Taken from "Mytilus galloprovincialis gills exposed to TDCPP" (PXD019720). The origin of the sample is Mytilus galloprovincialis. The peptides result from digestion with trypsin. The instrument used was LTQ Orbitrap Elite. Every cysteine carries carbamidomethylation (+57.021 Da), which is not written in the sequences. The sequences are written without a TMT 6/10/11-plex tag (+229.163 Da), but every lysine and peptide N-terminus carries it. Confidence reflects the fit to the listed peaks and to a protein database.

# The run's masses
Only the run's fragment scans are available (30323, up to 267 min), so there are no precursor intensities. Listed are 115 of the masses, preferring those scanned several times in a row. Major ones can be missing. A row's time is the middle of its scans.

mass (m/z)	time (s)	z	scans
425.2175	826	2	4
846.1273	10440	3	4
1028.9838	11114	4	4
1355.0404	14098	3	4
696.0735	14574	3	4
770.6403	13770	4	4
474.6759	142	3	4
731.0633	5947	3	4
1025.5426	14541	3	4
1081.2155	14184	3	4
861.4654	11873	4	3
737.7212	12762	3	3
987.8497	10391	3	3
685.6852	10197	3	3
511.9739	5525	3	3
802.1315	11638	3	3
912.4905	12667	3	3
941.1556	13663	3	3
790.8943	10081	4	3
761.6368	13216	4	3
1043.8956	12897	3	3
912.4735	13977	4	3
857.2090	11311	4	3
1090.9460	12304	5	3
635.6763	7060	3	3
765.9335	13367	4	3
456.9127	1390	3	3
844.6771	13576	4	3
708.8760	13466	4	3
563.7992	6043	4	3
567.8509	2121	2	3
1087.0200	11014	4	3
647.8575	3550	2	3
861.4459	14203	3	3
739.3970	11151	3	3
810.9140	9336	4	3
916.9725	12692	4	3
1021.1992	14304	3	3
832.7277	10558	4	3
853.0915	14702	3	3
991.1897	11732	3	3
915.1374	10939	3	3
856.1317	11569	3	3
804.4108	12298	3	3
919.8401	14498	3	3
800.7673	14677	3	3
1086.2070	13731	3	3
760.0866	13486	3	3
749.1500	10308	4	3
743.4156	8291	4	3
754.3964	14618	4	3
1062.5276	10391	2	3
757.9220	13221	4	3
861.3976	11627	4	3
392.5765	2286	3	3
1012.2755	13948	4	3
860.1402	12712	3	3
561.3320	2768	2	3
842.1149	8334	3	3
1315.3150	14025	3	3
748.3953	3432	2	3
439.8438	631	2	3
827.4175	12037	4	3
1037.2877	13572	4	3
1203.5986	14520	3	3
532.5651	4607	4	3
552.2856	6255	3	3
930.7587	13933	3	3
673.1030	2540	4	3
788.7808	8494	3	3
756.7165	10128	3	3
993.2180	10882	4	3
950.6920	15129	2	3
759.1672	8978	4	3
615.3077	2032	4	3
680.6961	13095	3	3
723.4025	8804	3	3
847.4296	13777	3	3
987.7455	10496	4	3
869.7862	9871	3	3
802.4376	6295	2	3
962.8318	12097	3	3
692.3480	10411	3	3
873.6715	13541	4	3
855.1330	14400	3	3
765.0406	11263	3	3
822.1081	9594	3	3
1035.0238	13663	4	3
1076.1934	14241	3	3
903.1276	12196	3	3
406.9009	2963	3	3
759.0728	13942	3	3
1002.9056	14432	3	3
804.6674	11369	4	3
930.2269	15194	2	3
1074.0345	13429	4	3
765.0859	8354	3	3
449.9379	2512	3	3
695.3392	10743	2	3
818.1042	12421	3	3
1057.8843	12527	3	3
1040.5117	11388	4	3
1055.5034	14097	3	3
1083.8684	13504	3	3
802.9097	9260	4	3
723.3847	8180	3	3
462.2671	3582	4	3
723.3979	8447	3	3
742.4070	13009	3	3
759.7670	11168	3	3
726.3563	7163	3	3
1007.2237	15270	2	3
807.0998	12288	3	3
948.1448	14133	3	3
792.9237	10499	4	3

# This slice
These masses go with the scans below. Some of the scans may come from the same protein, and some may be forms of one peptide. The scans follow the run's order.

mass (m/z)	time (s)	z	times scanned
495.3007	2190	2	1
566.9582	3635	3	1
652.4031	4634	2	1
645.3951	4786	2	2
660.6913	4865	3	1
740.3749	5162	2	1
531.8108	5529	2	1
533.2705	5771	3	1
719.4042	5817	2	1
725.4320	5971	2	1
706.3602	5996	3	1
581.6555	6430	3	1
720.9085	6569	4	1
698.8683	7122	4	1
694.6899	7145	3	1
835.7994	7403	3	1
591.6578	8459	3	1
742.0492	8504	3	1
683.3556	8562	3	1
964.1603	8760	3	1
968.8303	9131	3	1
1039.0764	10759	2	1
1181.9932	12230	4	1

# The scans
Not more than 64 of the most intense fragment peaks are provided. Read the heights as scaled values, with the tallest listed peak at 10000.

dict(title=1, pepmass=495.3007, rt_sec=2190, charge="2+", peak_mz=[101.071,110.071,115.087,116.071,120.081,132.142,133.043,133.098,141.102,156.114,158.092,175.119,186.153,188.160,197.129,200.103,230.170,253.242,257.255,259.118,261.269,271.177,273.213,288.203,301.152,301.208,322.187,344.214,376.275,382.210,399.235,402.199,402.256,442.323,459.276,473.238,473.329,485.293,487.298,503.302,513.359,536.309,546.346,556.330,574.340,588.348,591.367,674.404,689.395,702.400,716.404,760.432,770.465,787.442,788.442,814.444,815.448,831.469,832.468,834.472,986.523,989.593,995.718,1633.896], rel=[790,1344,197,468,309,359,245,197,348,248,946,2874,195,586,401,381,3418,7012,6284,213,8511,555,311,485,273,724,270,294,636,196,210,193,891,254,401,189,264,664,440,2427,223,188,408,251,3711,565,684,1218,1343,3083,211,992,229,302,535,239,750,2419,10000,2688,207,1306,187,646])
Likeliest peptide: ATTAQIR
Certainty: 0.99
Protein: non-specific serine/threonine protein kinase (MGAL_10B087898, A0A8B6FYR4)
Interpreted peaks:
  101.071 Imm-Q
  158.092 y1-NH3
  175.119 y1
  230.170 whole tag
  271.177 y2-NH3
  273.213 a1
  288.203 y2
  301.152 internal-TAQ
  301.208 b1
  399.235 y3-NH3
  402.199 internal-TTAQ
  402.256 b2
  485.293 b3-H2O
  487.298 y4
  503.302 b3
  546.346 a4
  556.330 b4-H2O
  574.340 b4
  588.348 y5
  674.404 a5
  689.395 y6
  702.400 b5
  989.593 parent

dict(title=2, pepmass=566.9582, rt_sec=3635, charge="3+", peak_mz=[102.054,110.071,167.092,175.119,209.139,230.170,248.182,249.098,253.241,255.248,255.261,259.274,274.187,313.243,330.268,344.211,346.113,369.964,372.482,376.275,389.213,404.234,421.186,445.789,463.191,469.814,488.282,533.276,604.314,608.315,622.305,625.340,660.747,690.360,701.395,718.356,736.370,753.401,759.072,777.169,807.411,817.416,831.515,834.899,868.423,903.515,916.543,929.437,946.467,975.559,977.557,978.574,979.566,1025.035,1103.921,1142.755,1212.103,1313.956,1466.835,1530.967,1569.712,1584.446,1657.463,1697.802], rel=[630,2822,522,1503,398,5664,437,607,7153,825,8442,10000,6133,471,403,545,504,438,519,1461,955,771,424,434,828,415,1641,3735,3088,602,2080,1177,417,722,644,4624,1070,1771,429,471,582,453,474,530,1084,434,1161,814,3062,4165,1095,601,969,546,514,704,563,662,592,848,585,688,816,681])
Likeliest peptide: SSEANLDQHVDVR
Certainty: 0.99
Protein: Fatty acid amide hydrolase 2 (MGAL_10B065968, A0A8B6C851)
Interpreted peaks:
  102.054 Imm-E
  110.071 Imm-H
  175.119 y1
  230.170 whole tag
  274.187 y2
  389.213 y3
  404.234 b2
  488.282 y4
  533.276 b3
  604.314 b4
  608.315 y5-NH3
  625.340 y5
  690.360 a5
  718.356 b5
  736.370 y6-NH3
  753.401 y6
  868.423 y7
  929.437 b7-NH3
  946.467 b7

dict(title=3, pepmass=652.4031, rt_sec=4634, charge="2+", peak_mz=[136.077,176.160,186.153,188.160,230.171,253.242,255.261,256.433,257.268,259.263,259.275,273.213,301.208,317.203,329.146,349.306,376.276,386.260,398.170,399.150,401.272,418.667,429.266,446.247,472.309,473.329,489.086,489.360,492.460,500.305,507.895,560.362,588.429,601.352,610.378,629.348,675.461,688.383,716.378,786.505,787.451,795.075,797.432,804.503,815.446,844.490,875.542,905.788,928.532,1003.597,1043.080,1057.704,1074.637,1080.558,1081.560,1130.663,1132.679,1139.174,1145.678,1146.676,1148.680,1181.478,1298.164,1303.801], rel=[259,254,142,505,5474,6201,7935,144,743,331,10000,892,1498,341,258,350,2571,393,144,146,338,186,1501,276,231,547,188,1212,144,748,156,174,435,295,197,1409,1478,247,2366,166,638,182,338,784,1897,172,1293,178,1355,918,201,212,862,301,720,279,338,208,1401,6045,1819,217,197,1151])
Likeliest peptide: AQAESVIK
Certainty: 0.99
Protein: Cilia- and flagella-associated protein 206 (MGAL_10B006720, A0A8B6GA24)
Interpreted peaks:
  230.171 whole tag
  273.213 a1
  301.208 b1
  329.146 internal-QAE
  376.276 y1
  401.272 a2
  429.266 b2
  472.309 a3
  489.360 y2
  500.305 b3
  588.429 y3
  601.352 a4
  629.348 b4
  675.461 y4
  688.383 a5
  716.378 b5
  787.451 a6
  797.432 b6-H2O
  804.503 y5
  815.446 b6
  875.542 y6
  928.532 b7
  1003.597 y7
  1303.801 parent

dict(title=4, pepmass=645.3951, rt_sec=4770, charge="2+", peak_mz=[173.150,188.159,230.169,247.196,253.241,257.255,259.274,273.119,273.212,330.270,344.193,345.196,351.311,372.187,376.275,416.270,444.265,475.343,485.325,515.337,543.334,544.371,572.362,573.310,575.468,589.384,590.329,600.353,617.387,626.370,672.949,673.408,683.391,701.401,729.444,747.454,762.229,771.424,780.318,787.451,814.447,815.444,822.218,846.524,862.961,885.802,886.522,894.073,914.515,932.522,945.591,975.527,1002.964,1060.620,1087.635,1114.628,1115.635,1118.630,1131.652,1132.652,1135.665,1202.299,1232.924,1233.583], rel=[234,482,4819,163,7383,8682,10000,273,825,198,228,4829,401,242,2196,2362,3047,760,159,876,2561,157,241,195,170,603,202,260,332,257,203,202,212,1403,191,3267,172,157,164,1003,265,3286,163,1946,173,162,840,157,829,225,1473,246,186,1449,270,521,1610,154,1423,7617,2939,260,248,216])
Likeliest peptide: DVVTGNVK
Certainty: 0.99
Protein: Plastin-3 (MGAL_10B016256, A0A8B6C763)
Interpreted peaks:
  230.169 whole tag
  273.119 internal-TGN
  345.196 b1
  372.187 internal-VTGN
  376.275 y1
  416.270 a2
  444.265 b2
  475.343 y2
  515.337 a3
  543.334 b3
  572.362 y3-NH3
  589.384 y3
  626.370 b4-H2O
  673.408 a5
  683.391 b5-H2O
  701.401 b5
  729.444 y5-H2O
  747.454 y5
  787.451 a6
  815.444 b6
  846.524 y6
  886.522 a7
  914.515 b7
  945.591 y7

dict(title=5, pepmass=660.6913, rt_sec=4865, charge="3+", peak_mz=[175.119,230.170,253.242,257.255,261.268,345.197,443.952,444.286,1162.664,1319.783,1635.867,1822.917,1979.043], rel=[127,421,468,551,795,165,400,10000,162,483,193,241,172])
Likeliest peptide: N[Deamidated]GKDNMANSTITVR
Certainty: 0.60
Protein: Copine-3 (MGAL_10B054994, A0A8B6HA48), if the peptide is right
Interpreted peaks:
  175.119 y1
  230.170 whole tag
  345.197 b1
  1635.867 y13

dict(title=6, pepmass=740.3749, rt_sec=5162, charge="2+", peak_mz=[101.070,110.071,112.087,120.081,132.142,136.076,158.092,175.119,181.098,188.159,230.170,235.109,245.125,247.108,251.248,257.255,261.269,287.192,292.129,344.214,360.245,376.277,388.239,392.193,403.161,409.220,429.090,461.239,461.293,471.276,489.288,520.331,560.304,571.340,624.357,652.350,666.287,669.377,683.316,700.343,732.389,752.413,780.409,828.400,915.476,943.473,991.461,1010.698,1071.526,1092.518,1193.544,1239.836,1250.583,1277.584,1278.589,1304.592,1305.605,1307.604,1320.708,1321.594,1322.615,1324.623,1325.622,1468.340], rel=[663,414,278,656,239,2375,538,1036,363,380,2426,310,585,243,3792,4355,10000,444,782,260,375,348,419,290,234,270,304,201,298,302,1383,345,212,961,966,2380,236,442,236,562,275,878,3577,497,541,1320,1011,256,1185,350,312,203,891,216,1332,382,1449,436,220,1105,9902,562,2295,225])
Likeliest peptide: GTTYQYQFSR
Certainty: 0.99
Protein: Carboxylic ester hydrolase (MGAL_10B003787, A0A8B6FDR5)
Interpreted peaks:
  101.070 Imm-Q
  112.087 Imm-R-NH3
  120.081 Imm-F
  136.076 Imm-Y
  158.092 y1-NH3
  175.119 y1
  230.170 whole tag
  245.125 y2-NH3
  287.192 b1
  360.245 a2
  388.239 b2
  392.193 y3-NH3
  409.220 y3
  461.293 a3
  471.276 b3-H2O
  489.288 b3
  624.357 a4
  652.350 b4
  683.316 y5-NH3
  700.343 y5
  752.413 a5
  780.409 b5
  828.400 y6
  915.476 a6
  943.473 b6
  991.461 y7
  1071.526 b7
  1092.518 y8

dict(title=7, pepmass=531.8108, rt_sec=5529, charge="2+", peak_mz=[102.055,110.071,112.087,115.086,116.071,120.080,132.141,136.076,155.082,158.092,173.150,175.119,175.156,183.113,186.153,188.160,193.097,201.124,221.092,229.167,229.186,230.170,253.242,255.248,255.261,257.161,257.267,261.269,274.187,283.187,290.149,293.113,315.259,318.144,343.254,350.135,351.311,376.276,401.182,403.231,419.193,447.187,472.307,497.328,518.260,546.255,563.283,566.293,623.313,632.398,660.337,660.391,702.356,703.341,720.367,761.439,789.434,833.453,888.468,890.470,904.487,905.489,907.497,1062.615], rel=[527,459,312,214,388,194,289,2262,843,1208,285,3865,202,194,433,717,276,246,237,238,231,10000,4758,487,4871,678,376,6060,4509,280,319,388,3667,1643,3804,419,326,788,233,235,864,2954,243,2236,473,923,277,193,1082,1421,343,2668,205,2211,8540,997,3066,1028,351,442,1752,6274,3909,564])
Likeliest peptide: LPGYEVR
Certainty: 0.99
Protein: Plastin-3 (MGAL_10B016256, A0A8B6C763)
Interpreted peaks:
  102.055 Imm-E
  112.087 Imm-R-NH3
  136.076 Imm-Y
  155.082 internal-PG
  158.092 y1-NH3
  175.119 y1
  193.097 internal-GY-CO
  221.092 internal-GY
  230.170 whole tag
  257.161 y2-NH3
  274.187 y2
  293.113 internal-YE
  315.259 a1
  318.144 internal-PGY
  343.254 b1
  350.135 internal-GYE
  403.231 y3
  447.187 internal-PGYE
  497.328 b3
  546.255 internal-PGYEV
  566.293 y4
  623.313 y5
  632.398 a4
  660.391 b4
  702.356 y6-H2O
  703.341 y6-NH3
  720.367 y6
  761.439 a5
  789.434 b5
  1062.615 parent

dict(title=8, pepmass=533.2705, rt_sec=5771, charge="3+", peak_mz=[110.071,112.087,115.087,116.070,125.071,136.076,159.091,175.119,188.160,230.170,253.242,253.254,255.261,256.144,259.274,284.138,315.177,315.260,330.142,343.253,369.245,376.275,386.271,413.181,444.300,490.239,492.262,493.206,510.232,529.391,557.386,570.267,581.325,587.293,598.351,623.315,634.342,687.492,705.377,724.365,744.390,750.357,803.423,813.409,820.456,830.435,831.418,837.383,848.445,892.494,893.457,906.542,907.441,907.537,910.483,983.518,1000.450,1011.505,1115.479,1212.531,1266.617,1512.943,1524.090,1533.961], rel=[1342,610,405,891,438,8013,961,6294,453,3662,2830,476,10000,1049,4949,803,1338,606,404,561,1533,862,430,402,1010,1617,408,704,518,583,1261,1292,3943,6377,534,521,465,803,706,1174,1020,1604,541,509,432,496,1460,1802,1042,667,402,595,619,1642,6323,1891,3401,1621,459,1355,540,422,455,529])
Likeliest peptide: RPDYSYPWER
Certainty: 0.99
Protein: protein-glutamine gamma-glutamyltransferase (MGAL_10B067886, A0A8B6FD26)
Interpreted peaks:
  112.087 Imm-R-NH3
  136.076 Imm-Y
  159.091 Imm-W
  175.119 y1
  230.170 whole tag
  256.144 internal-PW-CO
  284.138 internal-PW
  386.271 b1
  413.181 internal-PWE
  490.239 y3
  570.267 y4-NH3
  581.325 b3-NH3
  587.293 y4
  598.351 b3
  744.390 b4-NH3
  750.357 y5
  820.456 a5
  830.435 b5-H2O
  831.418 b5-NH3
  837.383 y6
  848.445 b5
  983.518 a6
  1000.450 y7
  1011.505 b6
  1115.479 y8
  1212.531 y9

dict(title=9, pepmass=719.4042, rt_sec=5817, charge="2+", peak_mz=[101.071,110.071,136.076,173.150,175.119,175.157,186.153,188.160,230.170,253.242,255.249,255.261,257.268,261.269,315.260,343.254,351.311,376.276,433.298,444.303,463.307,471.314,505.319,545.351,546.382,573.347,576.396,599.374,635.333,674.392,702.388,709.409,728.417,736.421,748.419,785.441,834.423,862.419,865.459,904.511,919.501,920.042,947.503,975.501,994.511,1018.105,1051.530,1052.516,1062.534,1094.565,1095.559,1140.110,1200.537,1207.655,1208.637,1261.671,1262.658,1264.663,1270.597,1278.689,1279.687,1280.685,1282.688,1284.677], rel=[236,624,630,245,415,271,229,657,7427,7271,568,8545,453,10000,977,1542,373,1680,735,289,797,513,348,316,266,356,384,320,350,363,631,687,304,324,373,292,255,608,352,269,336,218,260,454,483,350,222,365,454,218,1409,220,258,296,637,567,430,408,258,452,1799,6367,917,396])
Likeliest peptide: ITEECLSK
Certainty: 0.99
Protein: Chitin-binding type-4 domain-containing protein (MGAL_10B079766, A0A8B6HPZ3)
Interpreted peaks:
  230.170 whole tag
  315.260 a1
  343.254 b1
  376.276 y1
  444.303 b2
  463.307 y2
  545.351 a3
  573.347 b3
  576.396 y3
  674.392 a4
  702.388 b4
  736.421 y4
  834.423 a5
  862.419 b5
  865.459 y5
  947.503 a6
  975.501 b6
  994.511 y6
  1062.534 b7
  1095.559 y7
Apparently also in the isolation window: LQQEGFEK [z=2] - b2 471.314, y2 505.319, b3 599.374, y4 709.409, b4 728.417, b5 785.441, y7 1094.565

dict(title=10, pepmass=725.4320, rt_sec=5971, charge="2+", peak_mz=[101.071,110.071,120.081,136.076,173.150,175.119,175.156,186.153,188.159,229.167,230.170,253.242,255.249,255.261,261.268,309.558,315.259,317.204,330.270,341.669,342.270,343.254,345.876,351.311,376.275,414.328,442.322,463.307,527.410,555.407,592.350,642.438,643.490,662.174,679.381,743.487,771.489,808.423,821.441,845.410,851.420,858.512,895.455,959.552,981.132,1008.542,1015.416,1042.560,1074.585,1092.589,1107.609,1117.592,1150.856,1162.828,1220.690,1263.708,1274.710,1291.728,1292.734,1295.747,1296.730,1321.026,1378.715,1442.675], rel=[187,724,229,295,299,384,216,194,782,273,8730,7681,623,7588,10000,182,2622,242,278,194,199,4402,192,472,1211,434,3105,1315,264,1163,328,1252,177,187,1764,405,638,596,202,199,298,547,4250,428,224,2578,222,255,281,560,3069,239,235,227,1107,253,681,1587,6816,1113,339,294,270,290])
Likeliest peptide: IVISESESK
Certainty: 0.99
Protein: Armadillo repeat-containing domain-containing protein (MGAL_10B055326, A0A8B6CT71)
Interpreted peaks:
  230.170 whole tag
  315.259 a1
  343.254 b1
  376.275 y1
  414.328 a2
  442.322 b2
  463.307 y2
  527.410 a3
  555.407 b3
  592.350 y3
  642.438 b4
  679.381 y4
  808.423 y5
  858.512 b6
  895.455 y6
  1008.542 y7
  1074.585 b8
  1107.609 y8

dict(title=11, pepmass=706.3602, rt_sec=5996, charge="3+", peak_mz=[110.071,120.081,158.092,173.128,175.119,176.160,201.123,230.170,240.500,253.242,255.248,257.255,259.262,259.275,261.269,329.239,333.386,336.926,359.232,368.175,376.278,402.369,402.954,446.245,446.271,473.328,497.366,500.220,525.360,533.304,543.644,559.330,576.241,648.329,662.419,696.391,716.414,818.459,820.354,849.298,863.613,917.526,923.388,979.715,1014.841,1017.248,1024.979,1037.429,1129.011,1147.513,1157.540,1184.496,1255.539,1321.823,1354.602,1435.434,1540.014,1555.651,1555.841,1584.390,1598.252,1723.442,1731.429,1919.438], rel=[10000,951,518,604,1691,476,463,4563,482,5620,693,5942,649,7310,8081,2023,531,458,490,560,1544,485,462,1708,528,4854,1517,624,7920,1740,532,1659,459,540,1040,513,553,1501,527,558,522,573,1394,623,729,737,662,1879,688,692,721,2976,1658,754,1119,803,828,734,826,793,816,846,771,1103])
Likeliest peptide: VPVHTVAFNCDDSATVR
Certainty: 0.99
Protein: VWFA domain-containing protein (MGAL_10B018349, A0A8B6BZC7)
Interpreted peaks:
  110.071 Imm-H
  120.081 Imm-F
  158.092 y1-NH3
  175.119 y1
  230.170 whole tag
  329.239 b1
  446.271 y4
  497.366 a3
  525.360 b3
  533.304 y5
  648.329 y6
  662.419 b4
  923.388 y8
  1037.429 y9
  1184.496 y10
  1255.539 y11
  1354.602 y12

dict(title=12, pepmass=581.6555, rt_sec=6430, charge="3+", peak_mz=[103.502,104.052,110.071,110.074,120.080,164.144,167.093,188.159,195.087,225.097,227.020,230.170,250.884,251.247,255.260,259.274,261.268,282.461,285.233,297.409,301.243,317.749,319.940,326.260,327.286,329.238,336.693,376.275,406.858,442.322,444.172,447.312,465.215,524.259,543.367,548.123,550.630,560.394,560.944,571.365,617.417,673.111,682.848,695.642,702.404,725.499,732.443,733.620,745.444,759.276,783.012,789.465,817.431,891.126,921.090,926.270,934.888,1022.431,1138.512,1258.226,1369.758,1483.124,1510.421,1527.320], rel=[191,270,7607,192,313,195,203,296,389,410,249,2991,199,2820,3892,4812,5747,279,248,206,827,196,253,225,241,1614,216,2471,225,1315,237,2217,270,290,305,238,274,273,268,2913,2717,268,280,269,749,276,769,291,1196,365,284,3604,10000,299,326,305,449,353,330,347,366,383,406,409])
Likeliest peptide: VLEMDHGDGLAK
Certainty: 0.99
Protein: Aspartate beta-hydroxylase (MGAL_10B069018, A0A8B6BDF7)
Interpreted peaks:
  104.052 Imm-M
  110.071 Imm-H
  167.093 internal-HG-CO
  195.087 internal-HG
  230.170 whole tag
  301.243 a1
  329.238 b1
  376.275 y1
  442.322 b2
  447.312 y2
  543.367 a3
  560.394 y3
  571.365 b3
  617.417 y4
  702.404 b4
  732.443 y5
  789.465 y6
  817.431 b5

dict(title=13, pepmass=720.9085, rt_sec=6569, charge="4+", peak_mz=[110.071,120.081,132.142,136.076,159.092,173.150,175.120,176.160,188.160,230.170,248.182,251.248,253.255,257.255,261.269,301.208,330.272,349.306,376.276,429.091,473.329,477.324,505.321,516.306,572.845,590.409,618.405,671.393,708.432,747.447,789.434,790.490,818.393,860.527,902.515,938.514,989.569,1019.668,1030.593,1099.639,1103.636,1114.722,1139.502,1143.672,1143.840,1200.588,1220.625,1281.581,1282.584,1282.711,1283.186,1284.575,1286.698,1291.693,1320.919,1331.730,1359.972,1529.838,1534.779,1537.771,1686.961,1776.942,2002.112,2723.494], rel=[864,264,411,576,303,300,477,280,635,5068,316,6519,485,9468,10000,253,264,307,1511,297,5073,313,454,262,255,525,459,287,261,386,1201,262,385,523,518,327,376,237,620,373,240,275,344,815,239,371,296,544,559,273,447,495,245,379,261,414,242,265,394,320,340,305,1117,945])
Likeliest peptide: GGGKEAFGENEKELELEK
Certainty: 0.90
Protein: Aspartate beta-hydroxylase (MGAL_10B069018, A0A8B6BDF7)
Interpreted peaks:
  120.081 Imm-F
  230.170 whole tag
  376.276 y1
  505.321 y2
  618.405 y3
  747.447 y4
  860.527 y5
  989.569 y6
  1291.693 b9
  1534.779 b11

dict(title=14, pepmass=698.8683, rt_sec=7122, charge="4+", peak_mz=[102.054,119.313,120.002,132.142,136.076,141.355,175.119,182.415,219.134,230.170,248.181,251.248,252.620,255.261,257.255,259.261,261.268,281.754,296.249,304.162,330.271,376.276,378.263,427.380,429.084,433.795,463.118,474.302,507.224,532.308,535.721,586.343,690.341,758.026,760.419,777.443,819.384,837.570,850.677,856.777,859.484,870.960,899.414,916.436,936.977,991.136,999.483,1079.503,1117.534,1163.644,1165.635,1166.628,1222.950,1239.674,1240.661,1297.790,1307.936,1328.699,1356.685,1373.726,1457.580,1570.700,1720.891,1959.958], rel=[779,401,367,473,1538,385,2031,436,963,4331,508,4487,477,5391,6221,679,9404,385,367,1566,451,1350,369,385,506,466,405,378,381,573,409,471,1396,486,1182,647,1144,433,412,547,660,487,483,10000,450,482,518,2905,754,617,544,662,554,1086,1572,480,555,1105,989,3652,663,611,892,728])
Likeliest peptide: YRLDVTSEYKYPEGSLEER
Certainty: 0.90
Protein: protein-glutamine gamma-glutamyltransferase (MGAL_10B067886, A0A8B6FD26)
Interpreted peaks:
  102.054 Imm-E
  136.076 Imm-Y
  175.119 y1
  230.170 whole tag
  304.162 y2
  532.308 b2-NH3
  690.341 y6
  760.419 b4-NH3
  777.443 b4
  819.384 y7
  859.484 b5-NH3
  899.414 y8-NH3
  916.436 y8
  1079.503 y9
  1328.699 a9
  1356.685 b9

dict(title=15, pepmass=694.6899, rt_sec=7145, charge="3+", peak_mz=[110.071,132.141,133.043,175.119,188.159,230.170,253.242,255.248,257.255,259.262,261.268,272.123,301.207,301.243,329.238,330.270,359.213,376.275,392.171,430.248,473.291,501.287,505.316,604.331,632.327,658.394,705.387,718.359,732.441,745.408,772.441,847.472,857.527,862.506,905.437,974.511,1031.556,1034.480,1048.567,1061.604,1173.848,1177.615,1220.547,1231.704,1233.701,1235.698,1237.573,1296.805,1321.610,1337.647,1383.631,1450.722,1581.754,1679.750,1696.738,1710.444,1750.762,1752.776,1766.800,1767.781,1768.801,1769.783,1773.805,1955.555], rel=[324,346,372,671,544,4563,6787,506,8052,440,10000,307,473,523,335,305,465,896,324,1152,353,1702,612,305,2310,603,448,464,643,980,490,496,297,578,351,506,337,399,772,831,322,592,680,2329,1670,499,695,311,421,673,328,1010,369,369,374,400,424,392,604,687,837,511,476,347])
Likeliest peptide: AEAMLCEADKIGCR
Certainty: 0.99
Protein: Plastin-3 (MGAL_10B016256, A0A8B6C763)
Interpreted peaks:
  133.043 Imm-C(cam)
  175.119 y1
  230.170 whole tag
  301.207 b1
  392.171 y3
  430.248 b2
  473.291 a3
  501.287 b3
  604.331 a4
  632.327 b4
  745.408 b5
  862.506 y5
  905.437 b6
  1031.556 y7-NH3
  1034.480 b7
  1048.567 y7
  1177.615 y8
  1220.547 b9
  1337.647 y9
  1450.722 y10
  1581.754 y11

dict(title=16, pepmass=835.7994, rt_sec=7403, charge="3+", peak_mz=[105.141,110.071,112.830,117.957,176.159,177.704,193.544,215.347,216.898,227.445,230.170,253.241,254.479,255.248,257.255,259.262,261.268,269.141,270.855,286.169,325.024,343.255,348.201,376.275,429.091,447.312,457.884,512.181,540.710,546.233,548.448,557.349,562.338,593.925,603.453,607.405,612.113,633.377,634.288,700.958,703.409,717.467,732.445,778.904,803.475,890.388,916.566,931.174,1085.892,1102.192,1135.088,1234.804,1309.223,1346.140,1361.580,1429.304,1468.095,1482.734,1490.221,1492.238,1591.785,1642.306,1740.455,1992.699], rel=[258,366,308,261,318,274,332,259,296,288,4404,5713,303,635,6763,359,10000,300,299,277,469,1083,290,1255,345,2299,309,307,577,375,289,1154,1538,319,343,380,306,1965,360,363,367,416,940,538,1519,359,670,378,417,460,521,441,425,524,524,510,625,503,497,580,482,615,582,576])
Likeliest peptide: LVDKECQEELAVADAK
Certainty: 0.99
Protein: Nucleolar protein 58 (MGAL_10B010920, A0A8B6D557)
Interpreted peaks:
  230.170 whole tag
  343.255 b1
  376.275 y1
  447.312 y2
  557.349 b3
  562.338 y3
  633.377 y4
  732.445 y5
  803.475 y6
  916.566 y7
  1591.785 y12

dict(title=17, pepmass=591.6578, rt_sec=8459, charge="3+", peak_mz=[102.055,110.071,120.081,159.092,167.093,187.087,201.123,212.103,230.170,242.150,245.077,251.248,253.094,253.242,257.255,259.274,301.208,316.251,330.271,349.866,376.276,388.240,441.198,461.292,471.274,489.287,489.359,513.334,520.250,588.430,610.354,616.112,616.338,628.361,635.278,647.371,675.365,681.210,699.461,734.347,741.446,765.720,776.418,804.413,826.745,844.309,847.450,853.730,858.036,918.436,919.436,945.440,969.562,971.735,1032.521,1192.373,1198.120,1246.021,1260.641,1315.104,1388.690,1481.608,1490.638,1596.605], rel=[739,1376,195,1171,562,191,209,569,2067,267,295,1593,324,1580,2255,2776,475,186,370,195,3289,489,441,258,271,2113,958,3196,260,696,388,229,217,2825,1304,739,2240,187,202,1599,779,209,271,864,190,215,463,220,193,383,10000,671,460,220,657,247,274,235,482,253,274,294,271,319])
Likeliest peptide: ASTWEDLIDHK
Certainty: 0.99
Protein: Telomerase protein component 1 (MGAL_10B058065, A0A8B6GUY8)
Interpreted peaks:
  102.055 Imm-E
  110.071 Imm-H
  159.092 Imm-W
  230.170 whole tag
  245.077 internal-ED
  253.094 internal-DH
  301.208 b1
  376.276 y1
  388.240 b2
  461.292 a3
  471.274 b3-H2O
  489.287 b3
  513.334 y2
  610.354 y3-H2O
  628.361 y3
  647.371 a4
  675.365 b4
  741.446 y4
  776.418 a5
  804.413 b5
  919.436 b6
  969.562 y6
  1032.521 b7
  1260.641 b9

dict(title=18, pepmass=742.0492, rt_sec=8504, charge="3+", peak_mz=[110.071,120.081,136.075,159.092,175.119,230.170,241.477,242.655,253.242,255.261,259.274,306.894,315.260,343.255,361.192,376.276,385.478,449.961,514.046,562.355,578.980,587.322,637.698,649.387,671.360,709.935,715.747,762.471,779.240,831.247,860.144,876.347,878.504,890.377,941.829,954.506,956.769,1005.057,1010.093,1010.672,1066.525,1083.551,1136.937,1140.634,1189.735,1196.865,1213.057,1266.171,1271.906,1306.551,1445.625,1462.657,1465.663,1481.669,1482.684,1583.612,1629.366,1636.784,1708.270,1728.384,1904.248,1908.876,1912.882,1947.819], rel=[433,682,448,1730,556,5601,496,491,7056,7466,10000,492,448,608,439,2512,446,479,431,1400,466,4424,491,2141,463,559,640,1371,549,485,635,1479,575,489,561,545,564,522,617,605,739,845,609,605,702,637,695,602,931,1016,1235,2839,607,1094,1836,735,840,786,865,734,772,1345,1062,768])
Likeliest peptide: IEDLRDECSDLSWK
Certainty: 0.90
Protein: VWFA domain-containing protein (MGAL_10B018349, A0A8B6BZC7)
Interpreted peaks:
  159.092 Imm-W
  230.170 whole tag
  315.260 a1
  343.255 b1
  376.276 y1
  562.355 y2
  587.322 b3
  649.387 y3
  762.471 y4
  954.506 b6-NH3
  1083.551 b7-NH3
  1462.657 b10

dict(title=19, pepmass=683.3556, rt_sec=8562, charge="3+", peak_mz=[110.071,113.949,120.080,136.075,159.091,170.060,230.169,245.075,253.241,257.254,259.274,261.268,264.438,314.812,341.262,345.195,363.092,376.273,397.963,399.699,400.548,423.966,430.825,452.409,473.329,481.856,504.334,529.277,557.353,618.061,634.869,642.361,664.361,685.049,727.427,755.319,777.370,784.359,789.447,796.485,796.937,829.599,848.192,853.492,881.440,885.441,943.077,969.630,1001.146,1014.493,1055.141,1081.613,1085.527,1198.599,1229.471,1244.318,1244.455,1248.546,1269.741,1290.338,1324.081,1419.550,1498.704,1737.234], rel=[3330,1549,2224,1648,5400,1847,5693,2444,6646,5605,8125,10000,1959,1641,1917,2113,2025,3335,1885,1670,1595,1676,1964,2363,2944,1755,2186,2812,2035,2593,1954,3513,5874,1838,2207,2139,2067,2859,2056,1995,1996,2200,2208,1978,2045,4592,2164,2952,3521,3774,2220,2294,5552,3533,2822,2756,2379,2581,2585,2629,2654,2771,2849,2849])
Likeliest peptide: DPSLQDEALWCQK
Certainty: 0.99
Protein: Chitin-binding type-4 domain-containing protein (MGAL_10B079766, A0A8B6HPZ3)
Interpreted peaks:
  159.091 Imm-W
  230.169 whole tag
  345.195 b1
  376.273 y1
  504.334 y2
  529.277 b3
  642.361 b4
  664.361 y3
  885.441 b6
  1014.493 b7
  1085.527 b8
  1198.599 b9

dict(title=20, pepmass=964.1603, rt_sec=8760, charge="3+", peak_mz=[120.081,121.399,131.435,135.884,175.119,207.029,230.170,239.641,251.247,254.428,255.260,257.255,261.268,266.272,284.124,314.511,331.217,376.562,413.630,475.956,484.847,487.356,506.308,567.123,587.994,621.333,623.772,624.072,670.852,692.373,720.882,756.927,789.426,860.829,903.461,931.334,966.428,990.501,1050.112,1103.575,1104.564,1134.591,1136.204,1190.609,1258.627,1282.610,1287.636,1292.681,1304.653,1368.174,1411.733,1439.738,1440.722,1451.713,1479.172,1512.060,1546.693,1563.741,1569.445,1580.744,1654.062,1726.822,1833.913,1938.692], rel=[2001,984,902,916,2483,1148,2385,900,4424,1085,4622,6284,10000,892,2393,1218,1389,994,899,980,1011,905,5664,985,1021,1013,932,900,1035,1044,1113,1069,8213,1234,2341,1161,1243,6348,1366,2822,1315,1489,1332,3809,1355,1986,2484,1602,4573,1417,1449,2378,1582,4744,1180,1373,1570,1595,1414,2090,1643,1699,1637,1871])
Likeliest peptide: EKENTSYEFNSLSNPADFAIR
Certainty: 0.99
Protein: Aspartate beta-hydroxylase (MGAL_10B069018, A0A8B6BDF7)
Interpreted peaks:
  120.081 Imm-F
  175.119 y1
  230.170 whole tag
  284.124 internal-PAD
  331.217 a1
  506.308 y4
  621.333 y5
  692.373 y6
  789.426 y7
  903.461 y8
  990.501 y9
  1103.575 y10
  1190.609 y11
  1287.636 y12-NH3
  1292.681 b7-H2O
  1304.653 y12
  1411.733 a8
  1439.738 b8
  1451.713 y13
  1563.741 y14-NH3
  1580.744 y14
  1726.822 y15-NH3

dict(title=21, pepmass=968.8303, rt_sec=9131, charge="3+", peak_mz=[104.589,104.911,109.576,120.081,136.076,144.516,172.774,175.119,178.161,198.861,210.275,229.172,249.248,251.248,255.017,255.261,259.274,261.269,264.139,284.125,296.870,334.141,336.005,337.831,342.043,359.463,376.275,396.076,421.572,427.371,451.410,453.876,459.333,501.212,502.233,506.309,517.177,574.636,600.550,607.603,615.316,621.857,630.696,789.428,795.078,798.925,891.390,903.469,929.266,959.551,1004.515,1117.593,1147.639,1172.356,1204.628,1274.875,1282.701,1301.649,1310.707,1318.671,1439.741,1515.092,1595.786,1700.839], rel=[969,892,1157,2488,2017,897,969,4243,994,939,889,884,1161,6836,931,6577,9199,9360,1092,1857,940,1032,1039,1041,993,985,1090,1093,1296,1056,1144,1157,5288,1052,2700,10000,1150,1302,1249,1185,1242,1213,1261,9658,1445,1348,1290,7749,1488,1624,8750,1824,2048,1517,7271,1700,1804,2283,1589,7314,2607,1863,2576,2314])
Likeliest peptide: none found

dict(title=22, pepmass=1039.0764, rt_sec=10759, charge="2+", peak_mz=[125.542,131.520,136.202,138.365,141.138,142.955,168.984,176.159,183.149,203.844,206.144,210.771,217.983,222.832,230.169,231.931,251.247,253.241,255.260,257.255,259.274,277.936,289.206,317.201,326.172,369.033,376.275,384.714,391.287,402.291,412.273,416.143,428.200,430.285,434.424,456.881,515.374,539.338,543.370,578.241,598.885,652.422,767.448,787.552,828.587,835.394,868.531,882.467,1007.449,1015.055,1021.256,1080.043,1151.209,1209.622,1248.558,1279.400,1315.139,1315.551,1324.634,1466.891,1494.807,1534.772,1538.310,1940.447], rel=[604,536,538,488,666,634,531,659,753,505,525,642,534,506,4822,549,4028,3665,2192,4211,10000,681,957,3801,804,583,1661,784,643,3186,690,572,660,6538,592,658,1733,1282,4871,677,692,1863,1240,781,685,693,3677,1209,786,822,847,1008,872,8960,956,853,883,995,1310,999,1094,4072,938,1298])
Likeliest peptide: SLLPIDPETDDLYK
Certainty: 0.99
Protein: Plastin-3 (MGAL_10B016256, A0A8B6C763)
Interpreted peaks:
  230.169 whole tag
  289.206 a1
  317.201 b1
  326.172 internal-PID
  376.275 y1
  402.291 a2
  412.273 b2-H2O
  430.285 b2
  515.374 a3
  539.338 y2
  543.370 b3
  652.422 y3
  767.448 y4
  868.531 b6
  882.467 y5
  1209.622 y8
  1324.634 y9
  1534.772 y11

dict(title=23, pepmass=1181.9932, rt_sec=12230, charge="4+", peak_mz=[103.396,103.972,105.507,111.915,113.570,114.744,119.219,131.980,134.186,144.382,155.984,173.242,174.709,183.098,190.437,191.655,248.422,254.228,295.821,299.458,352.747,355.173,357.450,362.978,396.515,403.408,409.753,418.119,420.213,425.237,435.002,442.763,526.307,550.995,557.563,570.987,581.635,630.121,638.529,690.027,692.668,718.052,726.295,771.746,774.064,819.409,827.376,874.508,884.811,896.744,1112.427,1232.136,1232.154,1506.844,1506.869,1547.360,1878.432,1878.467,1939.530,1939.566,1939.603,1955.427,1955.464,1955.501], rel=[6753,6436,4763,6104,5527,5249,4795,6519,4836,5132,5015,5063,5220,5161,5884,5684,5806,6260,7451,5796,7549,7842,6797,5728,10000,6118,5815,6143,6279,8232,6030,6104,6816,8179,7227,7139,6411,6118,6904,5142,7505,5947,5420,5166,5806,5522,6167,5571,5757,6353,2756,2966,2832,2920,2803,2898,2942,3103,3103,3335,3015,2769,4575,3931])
Likeliest peptide: none found

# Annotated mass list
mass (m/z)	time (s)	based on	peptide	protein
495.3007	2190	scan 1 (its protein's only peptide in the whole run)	ATTAQIR	non-specific serine/threonine protein kinase (A0A8B6FYR4) (rests on one peptide)
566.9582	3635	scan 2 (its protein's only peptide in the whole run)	SSEANLDQHVDVR	Fatty acid amide hydrolase 2 (A0A8B6C851) (rests on one peptide)
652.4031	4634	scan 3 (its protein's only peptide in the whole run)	AQAESVIK	Cilia- and flagella-associated protein 206 (A0A8B6GA24) (rests on one peptide)
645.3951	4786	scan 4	DVVTGNVK	Plastin-3 (A0A8B6C763)
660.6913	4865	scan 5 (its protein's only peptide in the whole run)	N[Deamidated]GKDNMANSTITVR (uncertain)	Copine-3 (A0A8B6HA48), if the peptide is right (rests on one peptide)
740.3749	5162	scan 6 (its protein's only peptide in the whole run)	GTTYQYQFSR	Carboxylic ester hydrolase (A0A8B6FDR5) (rests on one peptide)
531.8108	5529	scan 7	LPGYEVR	Plastin-3 (A0A8B6C763)
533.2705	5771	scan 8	RPDYSYPWER	protein-glutamine gamma-glutamyltransferase (A0A8B6FD26)
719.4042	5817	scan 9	ITEECLSK	Chitin-binding type-4 domain-containing protein (A0A8B6HPZ3)
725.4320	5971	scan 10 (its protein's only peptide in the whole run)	IVISESESK	Armadillo repeat-containing domain-containing protein (A0A8B6CT71) (rests on one peptide)
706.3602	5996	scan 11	VPVHTVAFNCDDSATVR	VWFA domain-containing protein (A0A8B6BZC7)
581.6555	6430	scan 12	VLEMDHGDGLAK	Aspartate beta-hydroxylase (A0A8B6BDF7)
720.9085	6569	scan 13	GGGKEAFGENEKELELEK	Aspartate beta-hydroxylase (A0A8B6BDF7)
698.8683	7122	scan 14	YRLDVTSEYKYPEGSLEER	protein-glutamine gamma-glutamyltransferase (A0A8B6FD26)
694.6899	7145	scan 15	AEAMLCEADKIGCR	Plastin-3 (A0A8B6C763)
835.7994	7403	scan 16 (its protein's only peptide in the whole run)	LVDKECQEELAVADAK	Nucleolar protein 58 (A0A8B6D557) (rests on one peptide)
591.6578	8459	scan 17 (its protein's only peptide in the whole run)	ASTWEDLIDHK	Telomerase protein component 1 (A0A8B6GUY8) (rests on one peptide)
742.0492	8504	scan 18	IEDLRDECSDLSWK	VWFA domain-containing protein (A0A8B6BZC7)
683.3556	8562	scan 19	DPSLQDEALWCQK	Chitin-binding type-4 domain-containing protein (A0A8B6HPZ3)
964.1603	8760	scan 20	EKENTSYEFNSLSNPADFAIR	Aspartate beta-hydroxylase (A0A8B6BDF7)
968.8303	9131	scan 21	unknown	-
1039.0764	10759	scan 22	SLLPIDPETDDLYK	Plastin-3 (A0A8B6C763)
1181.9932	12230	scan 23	unknown	-

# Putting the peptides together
- Scans 4, 7, 15 and 22: 4 peptides of Plastin-3 (MGAL_10B016256, A0A8B6C763). These scans cover residues 47-53, 142-155, 329-342 and 349-356 of its 623 residues.
- Scans 8 and 14: 2 peptides of protein-glutamine gamma-glutamyltransferase (MGAL_10B067886, A0A8B6FD26). These scans cover residues 70-79 and 581-599 of its 1000 residues.
- Scans 9 and 19: 2 peptides of Chitin-binding type-4 domain-containing protein (MGAL_10B079766, A0A8B6HPZ3). These scans cover residues 117-124 and 254-266 of its 282 residues.
- Scans 11 and 18: 2 peptides of VWFA domain-containing protein (MGAL_10B018349, A0A8B6BZC7). These scans cover residues 300-316 and 728-741 of its 1205 residues.
- Scans 12, 13 and 20: 3 peptides of Aspartate beta-hydroxylase (MGAL_10B069018, A0A8B6BDF7). These scans cover residues 111-128, 630-650 and 788-799 of its 900 residues.